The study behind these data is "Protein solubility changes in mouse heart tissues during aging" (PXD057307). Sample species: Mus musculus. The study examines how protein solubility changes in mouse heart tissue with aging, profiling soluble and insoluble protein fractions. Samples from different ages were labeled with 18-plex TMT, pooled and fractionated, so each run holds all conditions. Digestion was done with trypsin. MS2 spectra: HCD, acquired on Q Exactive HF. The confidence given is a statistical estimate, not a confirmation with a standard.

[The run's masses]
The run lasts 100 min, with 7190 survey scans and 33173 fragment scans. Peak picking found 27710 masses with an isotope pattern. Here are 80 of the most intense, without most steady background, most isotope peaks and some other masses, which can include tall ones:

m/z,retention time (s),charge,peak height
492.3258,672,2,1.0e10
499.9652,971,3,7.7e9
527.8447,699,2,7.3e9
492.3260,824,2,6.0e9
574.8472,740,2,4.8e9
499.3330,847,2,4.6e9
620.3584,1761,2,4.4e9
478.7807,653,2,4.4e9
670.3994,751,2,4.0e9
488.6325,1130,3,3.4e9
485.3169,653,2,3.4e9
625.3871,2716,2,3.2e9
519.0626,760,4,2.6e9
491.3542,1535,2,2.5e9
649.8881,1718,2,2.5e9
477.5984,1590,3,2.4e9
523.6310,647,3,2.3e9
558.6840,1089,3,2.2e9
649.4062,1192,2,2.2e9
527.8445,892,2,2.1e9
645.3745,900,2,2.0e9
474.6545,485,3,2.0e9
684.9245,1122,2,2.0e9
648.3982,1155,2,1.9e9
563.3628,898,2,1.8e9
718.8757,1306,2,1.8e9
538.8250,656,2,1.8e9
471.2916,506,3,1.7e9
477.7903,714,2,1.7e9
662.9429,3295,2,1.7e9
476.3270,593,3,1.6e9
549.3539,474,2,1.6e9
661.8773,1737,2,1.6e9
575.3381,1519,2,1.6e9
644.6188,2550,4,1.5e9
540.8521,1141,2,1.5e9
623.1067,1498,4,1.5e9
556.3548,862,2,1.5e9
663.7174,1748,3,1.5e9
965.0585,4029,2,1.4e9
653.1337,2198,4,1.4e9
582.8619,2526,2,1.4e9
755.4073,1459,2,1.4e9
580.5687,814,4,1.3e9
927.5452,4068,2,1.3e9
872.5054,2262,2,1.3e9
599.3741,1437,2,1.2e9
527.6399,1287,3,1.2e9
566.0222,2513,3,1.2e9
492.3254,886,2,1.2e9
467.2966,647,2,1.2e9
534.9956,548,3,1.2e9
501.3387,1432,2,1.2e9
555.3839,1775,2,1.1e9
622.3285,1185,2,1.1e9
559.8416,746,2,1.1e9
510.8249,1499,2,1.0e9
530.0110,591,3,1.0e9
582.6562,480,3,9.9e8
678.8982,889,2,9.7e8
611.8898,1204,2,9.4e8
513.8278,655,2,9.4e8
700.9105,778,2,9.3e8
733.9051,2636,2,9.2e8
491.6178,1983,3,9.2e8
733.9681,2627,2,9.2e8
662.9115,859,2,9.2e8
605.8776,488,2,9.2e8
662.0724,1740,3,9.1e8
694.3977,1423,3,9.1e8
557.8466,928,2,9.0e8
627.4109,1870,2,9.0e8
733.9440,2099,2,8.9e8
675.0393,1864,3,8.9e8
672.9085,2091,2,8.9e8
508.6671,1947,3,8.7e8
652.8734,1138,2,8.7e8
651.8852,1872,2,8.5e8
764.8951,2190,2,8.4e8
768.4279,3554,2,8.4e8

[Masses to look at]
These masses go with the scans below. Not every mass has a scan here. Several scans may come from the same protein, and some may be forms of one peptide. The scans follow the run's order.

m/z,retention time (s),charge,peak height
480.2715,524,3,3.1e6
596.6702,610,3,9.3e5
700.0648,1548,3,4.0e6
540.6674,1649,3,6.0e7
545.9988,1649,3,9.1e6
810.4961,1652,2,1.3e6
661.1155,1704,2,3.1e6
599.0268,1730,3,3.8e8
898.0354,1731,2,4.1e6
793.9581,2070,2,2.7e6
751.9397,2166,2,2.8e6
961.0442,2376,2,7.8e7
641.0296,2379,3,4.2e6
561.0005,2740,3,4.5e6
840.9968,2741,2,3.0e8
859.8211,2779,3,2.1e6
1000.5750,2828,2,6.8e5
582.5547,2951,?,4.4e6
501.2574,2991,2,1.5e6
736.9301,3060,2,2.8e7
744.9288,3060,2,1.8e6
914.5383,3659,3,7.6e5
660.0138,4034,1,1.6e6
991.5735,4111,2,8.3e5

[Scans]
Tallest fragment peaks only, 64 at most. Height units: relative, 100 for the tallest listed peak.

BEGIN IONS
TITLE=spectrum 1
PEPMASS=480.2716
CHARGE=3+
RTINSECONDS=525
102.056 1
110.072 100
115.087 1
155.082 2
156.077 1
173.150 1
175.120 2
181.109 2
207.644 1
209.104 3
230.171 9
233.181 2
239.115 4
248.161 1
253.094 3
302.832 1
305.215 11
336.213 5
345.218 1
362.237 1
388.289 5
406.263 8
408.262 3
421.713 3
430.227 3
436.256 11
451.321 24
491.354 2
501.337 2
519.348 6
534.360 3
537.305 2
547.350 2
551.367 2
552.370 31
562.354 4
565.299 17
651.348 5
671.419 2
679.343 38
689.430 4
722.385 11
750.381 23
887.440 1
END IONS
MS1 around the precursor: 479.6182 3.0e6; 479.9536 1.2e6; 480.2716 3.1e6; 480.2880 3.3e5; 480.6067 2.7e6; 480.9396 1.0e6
Annotated peaks: 110.07 immonium H, 679.34 b3, 552.37 y2, 451.32 y1, 750.38 b4, 565.30 b2, 722.39 a4, 305.22 tag ion, 436.26 b1, 336.21 y3-H2O++, 651.35 a3, 689.43 y3, 239.12 int(HT), 408.26 a1, 534.36 y2-H2O, 209.10 int(AH), 671.42 y3-H2O, 537.31 a2, 181.11 int(AH-CO), 345.22 y3++, 887.44 b5, 102.06 immonium E
Candidate peptides:
#1 [TMTpro]-MENAHTK[TMTpro], 99%
From: Sarcoplasmic/endoplasmic reticulum calcium ATPase 2 (Atp2a2, O55143)

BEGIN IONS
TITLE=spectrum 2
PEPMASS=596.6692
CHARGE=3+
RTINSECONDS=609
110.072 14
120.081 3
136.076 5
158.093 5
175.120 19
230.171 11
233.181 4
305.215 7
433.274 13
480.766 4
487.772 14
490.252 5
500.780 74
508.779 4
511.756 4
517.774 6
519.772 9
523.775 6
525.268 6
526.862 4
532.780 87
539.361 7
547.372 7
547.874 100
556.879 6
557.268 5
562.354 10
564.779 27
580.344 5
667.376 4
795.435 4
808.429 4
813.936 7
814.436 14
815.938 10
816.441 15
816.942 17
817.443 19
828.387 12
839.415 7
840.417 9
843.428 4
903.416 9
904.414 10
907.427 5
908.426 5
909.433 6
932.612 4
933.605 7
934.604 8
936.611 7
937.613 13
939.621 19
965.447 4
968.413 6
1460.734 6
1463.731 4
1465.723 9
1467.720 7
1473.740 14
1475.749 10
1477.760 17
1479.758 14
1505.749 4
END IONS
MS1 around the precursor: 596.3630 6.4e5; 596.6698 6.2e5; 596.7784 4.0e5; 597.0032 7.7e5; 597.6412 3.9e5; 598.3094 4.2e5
Annotated peaks: 175.12 y1, 433.27 b1, 305.22 tag ion, 580.34 b2, 158.09 y1-NH3, 667.38 b3, 795.44 b4, 120.08 immonium F
Candidate peptides:
#1 [TMTpro]-QFSQQEEK[TMTpro]R, 90%
From: Serine/threonine-protein kinase 10 (Stk10, O55098)

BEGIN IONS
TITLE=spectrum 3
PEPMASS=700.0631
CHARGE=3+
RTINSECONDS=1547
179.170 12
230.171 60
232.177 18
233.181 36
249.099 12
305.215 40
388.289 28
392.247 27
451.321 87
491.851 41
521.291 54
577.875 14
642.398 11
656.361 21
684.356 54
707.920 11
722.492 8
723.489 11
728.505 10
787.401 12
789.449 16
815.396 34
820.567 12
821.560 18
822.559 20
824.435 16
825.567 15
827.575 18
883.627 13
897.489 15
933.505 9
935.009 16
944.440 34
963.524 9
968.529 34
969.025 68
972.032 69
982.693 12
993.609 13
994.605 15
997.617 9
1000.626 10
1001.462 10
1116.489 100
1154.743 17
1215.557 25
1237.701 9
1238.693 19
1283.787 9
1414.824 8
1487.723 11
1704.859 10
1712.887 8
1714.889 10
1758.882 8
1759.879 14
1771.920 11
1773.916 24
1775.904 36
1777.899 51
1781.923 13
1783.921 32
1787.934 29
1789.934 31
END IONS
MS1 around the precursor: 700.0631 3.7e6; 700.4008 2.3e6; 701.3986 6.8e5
Annotated peaks: 1116.49 b7, 451.32 y1, 521.29 b2, 684.36 b3, 491.85 y3++, 305.22 tag ion, 944.44 b5, 815.40 b4, 392.25 b1, 1215.56 b8, 656.36 a3, 1154.74 y5, 789.45 y8++, 824.44 b9++, 577.88 y5++, 883.63 y2, 982.69 y3, 787.40 a4, 642.40 y6++, 707.92 y7++, 1001.46 b6, 1283.79 y6, 1414.82 y7
Candidate peptides:
#1 [TMTpro]-SEYMEGDVK[TMTpro]K[TMTpro], 99%
From: Aminopeptidase N (Anpep, P97449)

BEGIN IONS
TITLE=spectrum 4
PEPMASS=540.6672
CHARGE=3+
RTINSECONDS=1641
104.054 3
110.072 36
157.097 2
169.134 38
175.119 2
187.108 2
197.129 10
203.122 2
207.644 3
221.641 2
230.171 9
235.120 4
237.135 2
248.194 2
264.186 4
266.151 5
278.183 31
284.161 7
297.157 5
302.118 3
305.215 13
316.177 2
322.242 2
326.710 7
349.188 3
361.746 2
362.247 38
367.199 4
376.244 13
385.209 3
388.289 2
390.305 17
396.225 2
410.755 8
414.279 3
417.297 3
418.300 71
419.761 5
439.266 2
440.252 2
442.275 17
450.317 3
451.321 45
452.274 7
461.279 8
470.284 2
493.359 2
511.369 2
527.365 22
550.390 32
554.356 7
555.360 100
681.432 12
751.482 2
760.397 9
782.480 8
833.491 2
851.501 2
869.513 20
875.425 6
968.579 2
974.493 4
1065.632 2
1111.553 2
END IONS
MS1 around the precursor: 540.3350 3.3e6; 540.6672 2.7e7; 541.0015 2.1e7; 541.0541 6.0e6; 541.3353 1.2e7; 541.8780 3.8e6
Annotated peaks: 555.36 b2, 418.30 b1, 451.32 y1, 169.13 int(PV-CO), 110.07 immonium H, 550.39 y2, 278.18 b2++, 527.37 a2, 869.51 y5, 390.31 a1, 376.24 b4++, 305.22 tag ion, 681.43 y3, 197.13 int(PV), 410.76 b5-H2O++, 461.28 b6-H2O++, 782.48 y4, 326.71 b3++, 284.16 int(PVS), 266.15 int(PVS-H2O), 419.76 b5++, 235.12 int(HP), 385.21 int(PVST), 104.05 immonium M, 851.50 y5-H2O, 751.48 b4, 470.28 b6++, 968.58 y6, 1065.63 y7, 187.11 int(VS)
Candidate peptides:
#1 [TMTpro]-IHPVSTMVK[TMTpro], 99%
From: L-lactate dehydrogenase B chain (Ldhb, P16125)

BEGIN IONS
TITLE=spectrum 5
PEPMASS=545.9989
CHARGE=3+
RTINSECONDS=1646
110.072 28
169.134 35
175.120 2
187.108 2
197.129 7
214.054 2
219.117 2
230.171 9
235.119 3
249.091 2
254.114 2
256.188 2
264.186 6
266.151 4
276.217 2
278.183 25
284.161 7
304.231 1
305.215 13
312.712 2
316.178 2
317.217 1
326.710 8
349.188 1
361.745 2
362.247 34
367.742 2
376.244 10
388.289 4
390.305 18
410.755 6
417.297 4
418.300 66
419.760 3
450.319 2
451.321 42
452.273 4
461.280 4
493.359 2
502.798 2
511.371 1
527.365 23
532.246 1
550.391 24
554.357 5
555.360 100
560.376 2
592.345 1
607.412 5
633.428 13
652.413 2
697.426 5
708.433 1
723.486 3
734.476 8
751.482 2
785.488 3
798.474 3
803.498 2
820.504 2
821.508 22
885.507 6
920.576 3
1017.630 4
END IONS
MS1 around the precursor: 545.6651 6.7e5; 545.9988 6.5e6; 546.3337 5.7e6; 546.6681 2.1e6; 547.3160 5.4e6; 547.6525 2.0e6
Against scan 4, this peptide measures about 16.00 Da heavier. The peaks in common include that scan's b2, b2++, b3++, b4, b4++, b5++, y1 and y2. Moved by the same mass: that scan's y3 to 697.43, y4 to 798.47, y5 to 885.51.
Annotated peaks: 555.36 b2, 418.30 b1, 451.32 y1, 169.13 int(PV-CO), 110.07 immonium H, 278.18 b2++, 550.39 y2, 527.37 a2, 821.51 y5-CH4SO, 390.31 a1, 305.22 tag ion, 633.43 y3-CH4SO, 376.24 b4++, 326.71 b3++, 734.48 y4-CH4SO, 197.13 int(PV), 284.16 int(PVS), 885.51 y5, 410.76 b5-H2O++, 697.43 y3, 266.15 int(PVS-H2O), 461.28 b6-H2O++, 1017.63 y7-CH4SO, 920.58 y6-CH4SO, 235.12 int(HP), 798.47 y4, 419.76 b5++, 723.49 a4, 820.50 b5-H2O, 751.48 b4, 249.09 int(TM[Oxidation]), 652.41 b3, 187.11 int(VS), 532.25 int(PVSTM[Oxidation])
Candidate peptides:
#1 [TMTpro]-IHPVSTM[Oxidation]VK[TMTpro], 99%
From: L-lactate dehydrogenase B chain (Ldhb, P16125)

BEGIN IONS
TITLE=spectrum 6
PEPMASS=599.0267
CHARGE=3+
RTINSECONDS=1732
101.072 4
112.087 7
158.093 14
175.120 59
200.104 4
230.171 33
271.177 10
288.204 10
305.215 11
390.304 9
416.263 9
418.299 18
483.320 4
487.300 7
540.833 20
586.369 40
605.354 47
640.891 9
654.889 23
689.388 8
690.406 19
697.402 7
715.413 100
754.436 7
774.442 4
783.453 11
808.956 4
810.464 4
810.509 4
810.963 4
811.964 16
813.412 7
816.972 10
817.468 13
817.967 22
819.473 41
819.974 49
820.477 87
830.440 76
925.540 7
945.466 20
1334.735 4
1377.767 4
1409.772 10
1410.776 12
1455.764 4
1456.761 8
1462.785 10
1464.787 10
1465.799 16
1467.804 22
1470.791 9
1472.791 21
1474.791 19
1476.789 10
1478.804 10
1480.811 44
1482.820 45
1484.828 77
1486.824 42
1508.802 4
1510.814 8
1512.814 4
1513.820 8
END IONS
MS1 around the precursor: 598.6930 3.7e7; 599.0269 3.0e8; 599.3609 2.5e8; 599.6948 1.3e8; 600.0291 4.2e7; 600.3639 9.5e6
Annotated peaks: 715.41 y6, 830.44 y7, 175.12 y1, 605.35 b5++, 586.37 y5, 654.89 b6++, 945.47 y8, 540.83 b4++, 690.41 b7++, 418.30 b1, 158.09 y1-NH3, 305.22 tag ion, 288.20 y2, 271.18 y2-NH3, 390.30 a1, 416.26 y3, 689.39 y9++, 112.09 immonium R-NH3, 754.44 b8++, 487.30 y4, 813.41 y7-NH3, 697.40 y6-H2O, 483.32 b3++, 200.10 int(AQ), 1377.77 y9, 101.07 immonium Q
Candidate peptides:
#1 [TMTpro]-LK[TMTpro]DDEVAQLR, 99%
From: L-lactate dehydrogenase B chain (Ldhb, P16125)

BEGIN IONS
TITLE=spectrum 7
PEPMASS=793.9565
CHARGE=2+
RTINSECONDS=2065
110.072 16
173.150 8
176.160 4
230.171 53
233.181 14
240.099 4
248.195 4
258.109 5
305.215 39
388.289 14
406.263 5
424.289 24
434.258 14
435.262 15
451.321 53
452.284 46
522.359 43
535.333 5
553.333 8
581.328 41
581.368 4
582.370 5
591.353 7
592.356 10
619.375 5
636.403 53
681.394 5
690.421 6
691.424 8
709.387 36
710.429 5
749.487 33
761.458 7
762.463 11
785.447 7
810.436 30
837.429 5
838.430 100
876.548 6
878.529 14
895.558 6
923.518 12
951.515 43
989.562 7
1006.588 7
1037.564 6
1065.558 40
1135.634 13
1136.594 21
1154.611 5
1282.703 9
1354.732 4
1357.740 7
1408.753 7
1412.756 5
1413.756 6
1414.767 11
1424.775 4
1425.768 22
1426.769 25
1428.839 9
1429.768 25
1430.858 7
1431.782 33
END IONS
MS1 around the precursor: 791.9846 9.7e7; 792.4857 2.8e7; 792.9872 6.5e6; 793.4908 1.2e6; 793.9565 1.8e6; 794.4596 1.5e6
Annotated peaks: 838.43 b4, 451.32 y1, 636.40 y3, 452.28 b1, 951.52 b5, 522.36 y2, 581.33 b2, 1065.56 b6, 305.22 tag ion, 709.39 b3, 749.49 y4, 810.44 a4, 424.29 a1, 1136.59 b7, 878.53 y5, 1135.63 y7, 923.52 a5, 553.33 a2, 989.56 y6-NH3, 1006.59 y6, 785.45 precursor-NH3++, 1037.56 a6, 619.38 y3-NH3, 681.39 a3, 258.11 int(EQ), 240.10 int(EQ-H2O)
Candidate peptides:
#1 [TMTpro]-FEQEINAK[TMTpro], 99%
From: Serine/threonine-protein kinase 10 (Stk10, O55098)

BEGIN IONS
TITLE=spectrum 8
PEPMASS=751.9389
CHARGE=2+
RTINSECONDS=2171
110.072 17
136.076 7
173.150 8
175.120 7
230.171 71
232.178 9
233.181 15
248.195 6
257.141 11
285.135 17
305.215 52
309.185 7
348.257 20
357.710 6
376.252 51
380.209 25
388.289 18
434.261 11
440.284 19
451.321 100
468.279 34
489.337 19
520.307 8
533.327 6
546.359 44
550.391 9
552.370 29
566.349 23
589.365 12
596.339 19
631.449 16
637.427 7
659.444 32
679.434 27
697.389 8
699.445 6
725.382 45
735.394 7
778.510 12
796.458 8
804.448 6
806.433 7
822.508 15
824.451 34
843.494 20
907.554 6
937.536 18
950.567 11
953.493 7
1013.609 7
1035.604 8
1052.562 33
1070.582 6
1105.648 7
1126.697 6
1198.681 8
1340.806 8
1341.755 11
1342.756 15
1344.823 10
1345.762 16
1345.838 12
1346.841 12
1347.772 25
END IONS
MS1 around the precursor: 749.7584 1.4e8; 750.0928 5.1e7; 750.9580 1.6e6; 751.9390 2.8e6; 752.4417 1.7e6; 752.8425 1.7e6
Annotated peaks: 451.32 y1, 305.22 tag ion, 725.38 b3, 468.28 b1, 824.45 b4, 1052.56 b6, 679.43 y3, 566.35 y2, 596.34 b2, 440.28 a1, 937.54 b5, 778.51 y4, 796.46 a4, 1035.60 y6, 697.39 a3, 136.08 immonium Y, 806.43 b4-H2O, 907.55 y5
Candidate peptides:
#1 [TMTpro]-YQEVLDK[TMTpro], 90%
From: RING finger protein 214 (Rnf214, Q8BFU3)

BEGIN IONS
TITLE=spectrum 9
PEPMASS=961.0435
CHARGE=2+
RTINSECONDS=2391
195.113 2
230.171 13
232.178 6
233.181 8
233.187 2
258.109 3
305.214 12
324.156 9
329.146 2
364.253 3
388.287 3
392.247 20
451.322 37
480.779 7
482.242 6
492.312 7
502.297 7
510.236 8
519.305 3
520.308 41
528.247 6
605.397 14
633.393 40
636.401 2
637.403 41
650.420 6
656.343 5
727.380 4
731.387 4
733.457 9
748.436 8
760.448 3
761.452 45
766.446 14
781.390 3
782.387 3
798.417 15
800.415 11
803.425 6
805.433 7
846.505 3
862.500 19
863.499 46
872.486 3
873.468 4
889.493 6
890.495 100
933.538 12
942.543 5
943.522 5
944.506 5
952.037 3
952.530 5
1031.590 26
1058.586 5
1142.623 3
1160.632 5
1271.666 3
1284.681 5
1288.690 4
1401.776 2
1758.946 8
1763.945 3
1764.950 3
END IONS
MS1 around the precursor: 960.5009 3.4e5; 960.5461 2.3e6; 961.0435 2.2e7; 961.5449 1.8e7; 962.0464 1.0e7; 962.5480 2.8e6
Annotated peaks: 890.50 b5, 863.50 y4, 761.45 b4, 637.40 y2, 520.31 b2, 633.39 b3, 451.32 y1, 1031.59 y6, 392.25 b1, 862.50 a5, 605.40 a3, 766.45 y3, 305.21 tag ion, 733.46 a4, 324.16 int(PPE), 510.24 int(PPEW), 748.44 y3-H2O, 480.78 y5++, 502.30 b2-H2O, 492.31 a2, 1160.63 y7, 943.52 b6-H2O, 1058.59 b7, 942.54 y5-H2O, 952.53 precursor-NH3++, 1284.68 b9, 944.51 b6-NH3, 873.47 b5-NH3, 1288.69 y8, 1271.67 y8-NH3, 872.49 b5-H2O, 1142.62 y7-H2O, 952.04 precursor-H2O++, 258.11 int(QE), 364.25 a1, 1401.78 y9, 329.15 int(QEA), 195.11 int(PP)
Candidate peptides:
#1 [TMTpro]-SQLQEAPPEWK[TMTpro], 99%
From: Fibrinogen alpha chain (Fga, E9PV24)

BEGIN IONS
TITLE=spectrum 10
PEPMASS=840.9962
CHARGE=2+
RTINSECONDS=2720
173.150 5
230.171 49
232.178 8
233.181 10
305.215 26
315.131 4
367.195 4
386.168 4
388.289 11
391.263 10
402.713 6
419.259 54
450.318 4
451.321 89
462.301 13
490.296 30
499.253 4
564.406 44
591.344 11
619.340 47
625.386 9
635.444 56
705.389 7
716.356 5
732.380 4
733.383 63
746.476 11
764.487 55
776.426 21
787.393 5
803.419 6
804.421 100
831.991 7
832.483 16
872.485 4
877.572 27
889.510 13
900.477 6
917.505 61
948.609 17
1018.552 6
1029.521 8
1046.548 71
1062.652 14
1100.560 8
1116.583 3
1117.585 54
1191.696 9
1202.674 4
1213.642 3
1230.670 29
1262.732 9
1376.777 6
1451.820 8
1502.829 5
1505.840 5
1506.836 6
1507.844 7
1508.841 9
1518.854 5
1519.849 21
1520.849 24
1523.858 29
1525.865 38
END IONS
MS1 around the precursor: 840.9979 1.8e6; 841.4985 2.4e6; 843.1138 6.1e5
Annotated peaks: 804.42 b5, 451.32 y1, 1046.55 b7, 733.38 b4, 917.51 b6, 635.44 y3, 764.49 y4, 1117.59 b8, 419.26 b1, 619.34 b3, 564.41 y2, 490.30 b2, 1230.67 b9, 877.57 y5, 305.22 tag ion, 776.43 a5, 948.61 y6, 832.48 precursor-NH3++, 1062.65 y7, 462.30 a2, 889.51 a6, 746.48 y4-H2O, 591.34 a3, 391.26 a1, 1191.70 y8, 1262.73 y9, 1029.52 b7-NH3, 1100.56 b8-NH3, 831.99 precursor-H2O++, 705.39 a4, 900.48 b6-NH3, 1018.55 a7, 787.39 b5-NH3, 716.36 b4-NH3, 1202.67 a9, 315.13 int(AEN), 386.17 int(AENA), 1213.64 b9-NH3
Candidate peptides:
#1 [TMTpro]-NAENAIEALK[TMTpro], 99%
From: Sarcoplasmic/endoplasmic reticulum calcium ATPase 2 (Atp2a2, O55143) (or a close relative)

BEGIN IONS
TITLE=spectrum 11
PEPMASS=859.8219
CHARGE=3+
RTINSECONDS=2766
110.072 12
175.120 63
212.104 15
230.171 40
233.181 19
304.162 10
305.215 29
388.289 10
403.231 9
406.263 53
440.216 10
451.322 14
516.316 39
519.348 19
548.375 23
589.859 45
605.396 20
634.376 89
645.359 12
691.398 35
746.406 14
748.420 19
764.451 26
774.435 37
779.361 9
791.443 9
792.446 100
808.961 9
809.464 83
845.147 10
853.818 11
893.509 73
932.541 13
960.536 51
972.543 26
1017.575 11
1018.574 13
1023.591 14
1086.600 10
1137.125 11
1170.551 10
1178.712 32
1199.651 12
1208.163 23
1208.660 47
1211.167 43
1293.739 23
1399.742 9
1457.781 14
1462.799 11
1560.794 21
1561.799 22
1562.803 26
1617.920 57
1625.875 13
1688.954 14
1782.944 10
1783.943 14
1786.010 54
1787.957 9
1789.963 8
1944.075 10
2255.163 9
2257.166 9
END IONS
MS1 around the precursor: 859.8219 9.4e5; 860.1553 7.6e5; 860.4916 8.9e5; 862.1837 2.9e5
Annotated peaks: 792.45 b5, 634.38 b3, 809.46 y11++, 893.51 y13++, 175.12 y1, 1617.92 y11, 1786.01 y13, 406.26 b1, 960.54 b7, 589.86 y7++, 516.32 y4, 774.44 b5-H2O, 691.40 b4, 1178.71 y7, 305.22 tag ion, 764.45 a5, 972.54 y15++, 1293.74 y8, 519.35 b2, 212.10 int(PN), 1688.95 y12, 746.41 y6, 932.54 a7, 645.36 y5, 853.82 precursor-H2O+++, 1944.08 y15, 304.16 y2, 1086.60 y17++, 440.22 int(PNID), 403.23 y3, 1399.74 b11
Candidate peptides:
#1 [TMTpro]-TLDGTPAPNIDK[TMTpro]TELVER, 99%
From: Aminopeptidase N (Anpep, P97449)

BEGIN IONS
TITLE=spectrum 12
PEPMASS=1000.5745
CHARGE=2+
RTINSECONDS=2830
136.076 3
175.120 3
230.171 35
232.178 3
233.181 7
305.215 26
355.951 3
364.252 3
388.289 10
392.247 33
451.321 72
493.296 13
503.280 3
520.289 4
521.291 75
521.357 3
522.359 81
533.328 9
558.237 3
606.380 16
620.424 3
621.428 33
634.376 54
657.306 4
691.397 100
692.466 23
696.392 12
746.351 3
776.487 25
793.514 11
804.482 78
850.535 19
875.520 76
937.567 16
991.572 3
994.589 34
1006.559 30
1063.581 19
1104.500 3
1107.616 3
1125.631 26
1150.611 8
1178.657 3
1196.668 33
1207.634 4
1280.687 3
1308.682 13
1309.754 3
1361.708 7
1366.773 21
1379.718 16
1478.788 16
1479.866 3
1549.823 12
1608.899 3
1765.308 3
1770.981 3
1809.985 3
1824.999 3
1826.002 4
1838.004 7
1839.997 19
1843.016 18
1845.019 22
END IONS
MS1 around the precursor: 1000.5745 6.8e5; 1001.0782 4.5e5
Annotated peaks: 691.40 b4, 522.36 y2, 804.48 b5, 875.52 b6, 521.29 b2, 451.32 y1, 634.38 b3, 994.59 y8, 1196.67 y10, 392.25 b1, 621.43 y3, 1006.56 b7, 1125.63 y9, 305.22 tag ion, 776.49 y5-NH3, 692.47 y4, 1366.77 y12, 850.54 y6, 1063.58 b8, 937.57 y7, 1478.79 b13, 606.38 a3, 1379.72 b12, 1308.68 b11, 493.30 a2, 1549.82 b14, 793.51 y5, 1150.61 b9, 1361.71 b12-H2O, 1207.63 b10, 991.57 precursor-H2O++, 1107.62 y9-H2O, 364.25 a1, 1178.66 y10-H2O, 1479.87 y13, 1608.90 y14, 1280.69 a11, 503.28 b2-H2O, 1309.75 y11
Candidate peptides:
#1 [TMTpro]-SEIGIAMGSGTAVAK[TMTpro], 99%
From: Sarcoplasmic/endoplasmic reticulum calcium ATPase 2 (Atp2a2, O55143)

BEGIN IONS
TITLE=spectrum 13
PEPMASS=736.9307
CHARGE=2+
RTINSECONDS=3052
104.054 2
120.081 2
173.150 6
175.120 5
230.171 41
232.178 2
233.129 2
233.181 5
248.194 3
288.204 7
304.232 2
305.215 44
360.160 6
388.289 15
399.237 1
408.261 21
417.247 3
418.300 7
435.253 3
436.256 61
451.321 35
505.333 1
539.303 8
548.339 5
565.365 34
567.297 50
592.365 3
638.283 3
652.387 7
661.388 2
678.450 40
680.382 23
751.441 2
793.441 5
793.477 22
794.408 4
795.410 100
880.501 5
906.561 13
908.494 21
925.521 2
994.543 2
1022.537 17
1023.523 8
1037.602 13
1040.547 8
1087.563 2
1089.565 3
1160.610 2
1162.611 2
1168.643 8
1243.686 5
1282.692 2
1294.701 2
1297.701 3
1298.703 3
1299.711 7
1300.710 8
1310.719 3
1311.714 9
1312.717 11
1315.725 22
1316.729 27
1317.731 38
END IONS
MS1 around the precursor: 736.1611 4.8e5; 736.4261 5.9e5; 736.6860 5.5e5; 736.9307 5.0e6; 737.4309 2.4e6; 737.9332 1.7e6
Annotated peaks: 795.41 b4, 436.26 b1, 567.30 b2, 305.22 tag ion, 678.45 y3, 451.32 y1, 565.37 y2, 680.38 b3, 793.48 y4, 908.49 b5, 408.26 a1, 1022.54 b6, 906.56 y5, 1037.60 y6, 539.30 a2, 652.39 a3, 360.16 int(MLD), 548.34 y2-NH3, 880.50 a5, 104.05 immonium M, 994.54 a6
Candidate peptides:
#1 [TMTpro]-MMLDLNK[TMTpro], 99%
From: Trifunctional enzyme subunit beta, mitochondrial (Hadhb, Q99JY0)

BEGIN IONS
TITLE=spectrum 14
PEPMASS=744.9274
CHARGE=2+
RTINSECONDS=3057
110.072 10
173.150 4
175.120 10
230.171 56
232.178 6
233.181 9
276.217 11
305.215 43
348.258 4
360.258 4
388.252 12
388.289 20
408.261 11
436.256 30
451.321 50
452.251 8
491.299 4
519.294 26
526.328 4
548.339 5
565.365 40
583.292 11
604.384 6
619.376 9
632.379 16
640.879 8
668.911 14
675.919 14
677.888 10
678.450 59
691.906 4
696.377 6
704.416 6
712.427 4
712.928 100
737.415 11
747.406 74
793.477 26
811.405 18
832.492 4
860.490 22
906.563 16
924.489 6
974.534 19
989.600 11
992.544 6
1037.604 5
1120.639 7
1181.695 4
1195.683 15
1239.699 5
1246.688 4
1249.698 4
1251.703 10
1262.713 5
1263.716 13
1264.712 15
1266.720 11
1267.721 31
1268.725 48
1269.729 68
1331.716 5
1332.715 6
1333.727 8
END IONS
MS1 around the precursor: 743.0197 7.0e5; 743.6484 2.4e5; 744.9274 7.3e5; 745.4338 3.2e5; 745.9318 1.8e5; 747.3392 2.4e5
Against scan 13, this peptide measures about 15.99 Da heavier. Shared peaks include scan 13's y1, y2, y3, y4, y5 and y6. Moved by the same mass: scan 13's b1 to 452.25, b2 to 583.29, b3 to 696.38, b4 to 811.41, b5 to 924.49.
Annotated peaks: 712.93 precursor-CH4SO++, 747.41 b4-CH4SO, 678.45 y3, 451.32 y1, 305.22 tag ion, 565.37 y2, 519.29 b2-CH4SO, 793.48 y4, 860.49 b5-CH4SO, 974.53 b6-CH4SO, 811.41 b4, 632.38 b3-CH4SO, 906.56 y5, 583.29 b2, 452.25 b1, 696.38 b3, 924.49 b5, 1037.60 y6, 548.34 y2-NH3
Candidate peptides:
#1 [TMTpro]-M[Oxidation]MLDLNK[TMTpro], 90%
#2 [TMTpro]-MM[Oxidation]LDLNK[TMTpro], 5%
From: Trifunctional enzyme subunit beta, mitochondrial (Hadhb, Q99JY0)

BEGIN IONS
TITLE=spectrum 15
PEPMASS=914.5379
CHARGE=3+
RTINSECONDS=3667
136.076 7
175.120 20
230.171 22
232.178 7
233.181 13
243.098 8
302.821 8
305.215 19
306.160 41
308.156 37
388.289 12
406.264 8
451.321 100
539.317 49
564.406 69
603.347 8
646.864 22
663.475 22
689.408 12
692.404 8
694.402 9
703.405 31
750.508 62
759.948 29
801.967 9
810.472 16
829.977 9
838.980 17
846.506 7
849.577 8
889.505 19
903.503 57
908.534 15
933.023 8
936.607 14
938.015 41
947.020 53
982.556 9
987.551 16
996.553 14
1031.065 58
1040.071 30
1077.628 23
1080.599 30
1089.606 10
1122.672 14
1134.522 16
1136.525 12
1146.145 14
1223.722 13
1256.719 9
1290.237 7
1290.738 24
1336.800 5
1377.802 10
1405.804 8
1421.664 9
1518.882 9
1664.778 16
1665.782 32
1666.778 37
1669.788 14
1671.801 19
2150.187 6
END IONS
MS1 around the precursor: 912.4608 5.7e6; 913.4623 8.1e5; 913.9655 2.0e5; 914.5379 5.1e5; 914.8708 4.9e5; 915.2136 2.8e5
Annotated peaks: 451.32 y1, 564.41 y2, 750.51 y4, 1031.07 b17-H2O++, 903.50 b14++, 947.02 b15++, 539.32 b7++, 938.02 b15-H2O++, 703.41 b10++, 1080.60 b18-H2O++, 1040.07 b17++, 759.95 b11++, 1077.63 b7, 663.48 y3, 646.86 b9++, 305.22 tag ion, 838.98 b13++, 810.47 b12++, 987.55 b16-H2O++, 908.53 precursor-H2O+++, 1122.67 y8, 996.55 b16++, 936.61 y6, 1146.15 b19++, 1223.72 y9, 1089.61 b18++, 1377.80 a10, 829.98 b13-H2O++, 694.40 b10-H2O++, 1518.88 b11, 1405.80 b10, 849.58 y5, 603.35 b8++, 846.51 b5-NH3, 1336.80 y10
Candidate peptides:
#1 [TMTpro]-STTLRVDQSILTGESVSVIK[TMTpro], 98%
From: Sarcoplasmic/endoplasmic reticulum calcium ATPase 2 (Atp2a2, O55143) (or a close relative)

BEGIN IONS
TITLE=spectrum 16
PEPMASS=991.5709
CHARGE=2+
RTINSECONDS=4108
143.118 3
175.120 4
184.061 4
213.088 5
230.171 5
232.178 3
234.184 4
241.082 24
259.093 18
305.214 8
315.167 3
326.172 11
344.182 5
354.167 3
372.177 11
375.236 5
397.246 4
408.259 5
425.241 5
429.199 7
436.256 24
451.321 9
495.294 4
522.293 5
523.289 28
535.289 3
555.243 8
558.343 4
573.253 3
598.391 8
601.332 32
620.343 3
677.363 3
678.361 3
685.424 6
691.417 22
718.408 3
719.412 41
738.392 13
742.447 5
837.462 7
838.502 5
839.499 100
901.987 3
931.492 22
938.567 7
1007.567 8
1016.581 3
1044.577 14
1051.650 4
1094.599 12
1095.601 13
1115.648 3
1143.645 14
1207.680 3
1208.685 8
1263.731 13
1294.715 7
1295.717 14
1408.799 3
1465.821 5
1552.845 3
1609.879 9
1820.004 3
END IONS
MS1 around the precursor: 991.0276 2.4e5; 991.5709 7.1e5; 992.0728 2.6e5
Annotated peaks: 839.50 y5, 719.41 b4, 523.29 b2, 436.26 b1, 931.49 b6, 691.42 a4, 1143.65 b8, 1044.58 b7, 1263.73 y9, 326.17 int(PDL), 451.32 y1, 305.21 tag ion, 598.39 y2, 938.57 y6, 685.42 y3, 408.26 a1, 213.09 int(PD), 425.24 int(VPDL), 522.29 int(PVPDL), 742.45 y4, 495.29 a2, 1051.65 y7, 1115.65 a8, 620.34 b3, 1016.58 a7
Candidate peptides:
#1 [TMTpro]-MSPVPDLVPGSFK[TMTpro], 99%
From: Fibrinogen alpha chain (Fga, E9PV24)

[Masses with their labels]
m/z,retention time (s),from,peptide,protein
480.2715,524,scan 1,[TMTpro]-MENAHTK[TMTpro],Atp2a2
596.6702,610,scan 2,[TMTpro]-QFSQQEEK[TMTpro]R,Stk10
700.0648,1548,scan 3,[TMTpro]-SEYMEGDVK[TMTpro]K[TMTpro],Anpep
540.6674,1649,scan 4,[TMTpro]-IHPVSTMVK[TMTpro],Ldhb
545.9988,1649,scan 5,[TMTpro]-IHPVSTM[Oxidation]VK[TMTpro],Ldhb
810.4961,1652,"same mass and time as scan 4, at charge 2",[TMTpro]-IHPVSTMVK[TMTpro],Ldhb
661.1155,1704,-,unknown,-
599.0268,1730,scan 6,[TMTpro]-LK[TMTpro]DDEVAQLR,Ldhb
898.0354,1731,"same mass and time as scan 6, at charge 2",[TMTpro]-LK[TMTpro]DDEVAQLR,Ldhb
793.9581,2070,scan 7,[TMTpro]-FEQEINAK[TMTpro],Stk10
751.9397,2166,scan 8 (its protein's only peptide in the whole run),[TMTpro]-YQEVLDK[TMTpro],Rnf214 (rests on one peptide)
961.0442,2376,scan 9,[TMTpro]-SQLQEAPPEWK[TMTpro],Fga
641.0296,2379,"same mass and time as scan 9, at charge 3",[TMTpro]-SQLQEAPPEWK[TMTpro],Fga
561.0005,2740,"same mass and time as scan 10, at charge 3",[TMTpro]-NAENAIEALK[TMTpro],Atp2a2 (or a close relative)
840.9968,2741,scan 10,[TMTpro]-NAENAIEALK[TMTpro],Atp2a2 (or a close relative)
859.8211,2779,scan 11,[TMTpro]-TLDGTPAPNIDK[TMTpro]TELVER,Anpep
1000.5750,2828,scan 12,[TMTpro]-SEIGIAMGSGTAVAK[TMTpro],Atp2a2
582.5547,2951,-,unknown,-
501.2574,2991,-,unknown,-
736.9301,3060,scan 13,[TMTpro]-MMLDLNK[TMTpro],Hadhb
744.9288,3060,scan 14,[TMTpro]-M[Oxidation]MLDLNK[TMTpro] (site uncertain),Hadhb
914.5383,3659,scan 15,[TMTpro]-STTLRVDQSILTGESVSVIK[TMTpro],Atp2a2 (or a close relative)
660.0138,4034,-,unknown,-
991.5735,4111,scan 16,[TMTpro]-MSPVPDLVPGSFK[TMTpro],Fga

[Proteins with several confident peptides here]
- Scans 1, 10, 12 and 15: 4 peptides of Sarcoplasmic/endoplasmic reticulum calcium ATPase 2 (Atp2a2, O55143). These scans cover residues 1-7, 111-120, 170-189 and 713-727 of its 1044 residues. 2 of the peptides could also come from a close relative.
- Scans 2 and 7: 2 peptides of Serine/threonine-protein kinase 10 (Stk10, O55098). These scans cover residues 597-604 and 841-849 of its 966 residues.
- Scans 3 and 11: 2 peptides of Aminopeptidase N (Anpep, P97449). These scans cover residues 141-158 and 196-205 of its 966 residues.
- Scans 4, 5 and 6: 2 peptides of L-lactate dehydrogenase B chain (Ldhb, P16125). These scans cover residues 271-279 and 309-318 of its 334 residues.
- Scans 9 and 16: 2 peptides of Fibrinogen alpha chain (Fga, E9PV24). These scans cover residues 227-250 of its 789 residues.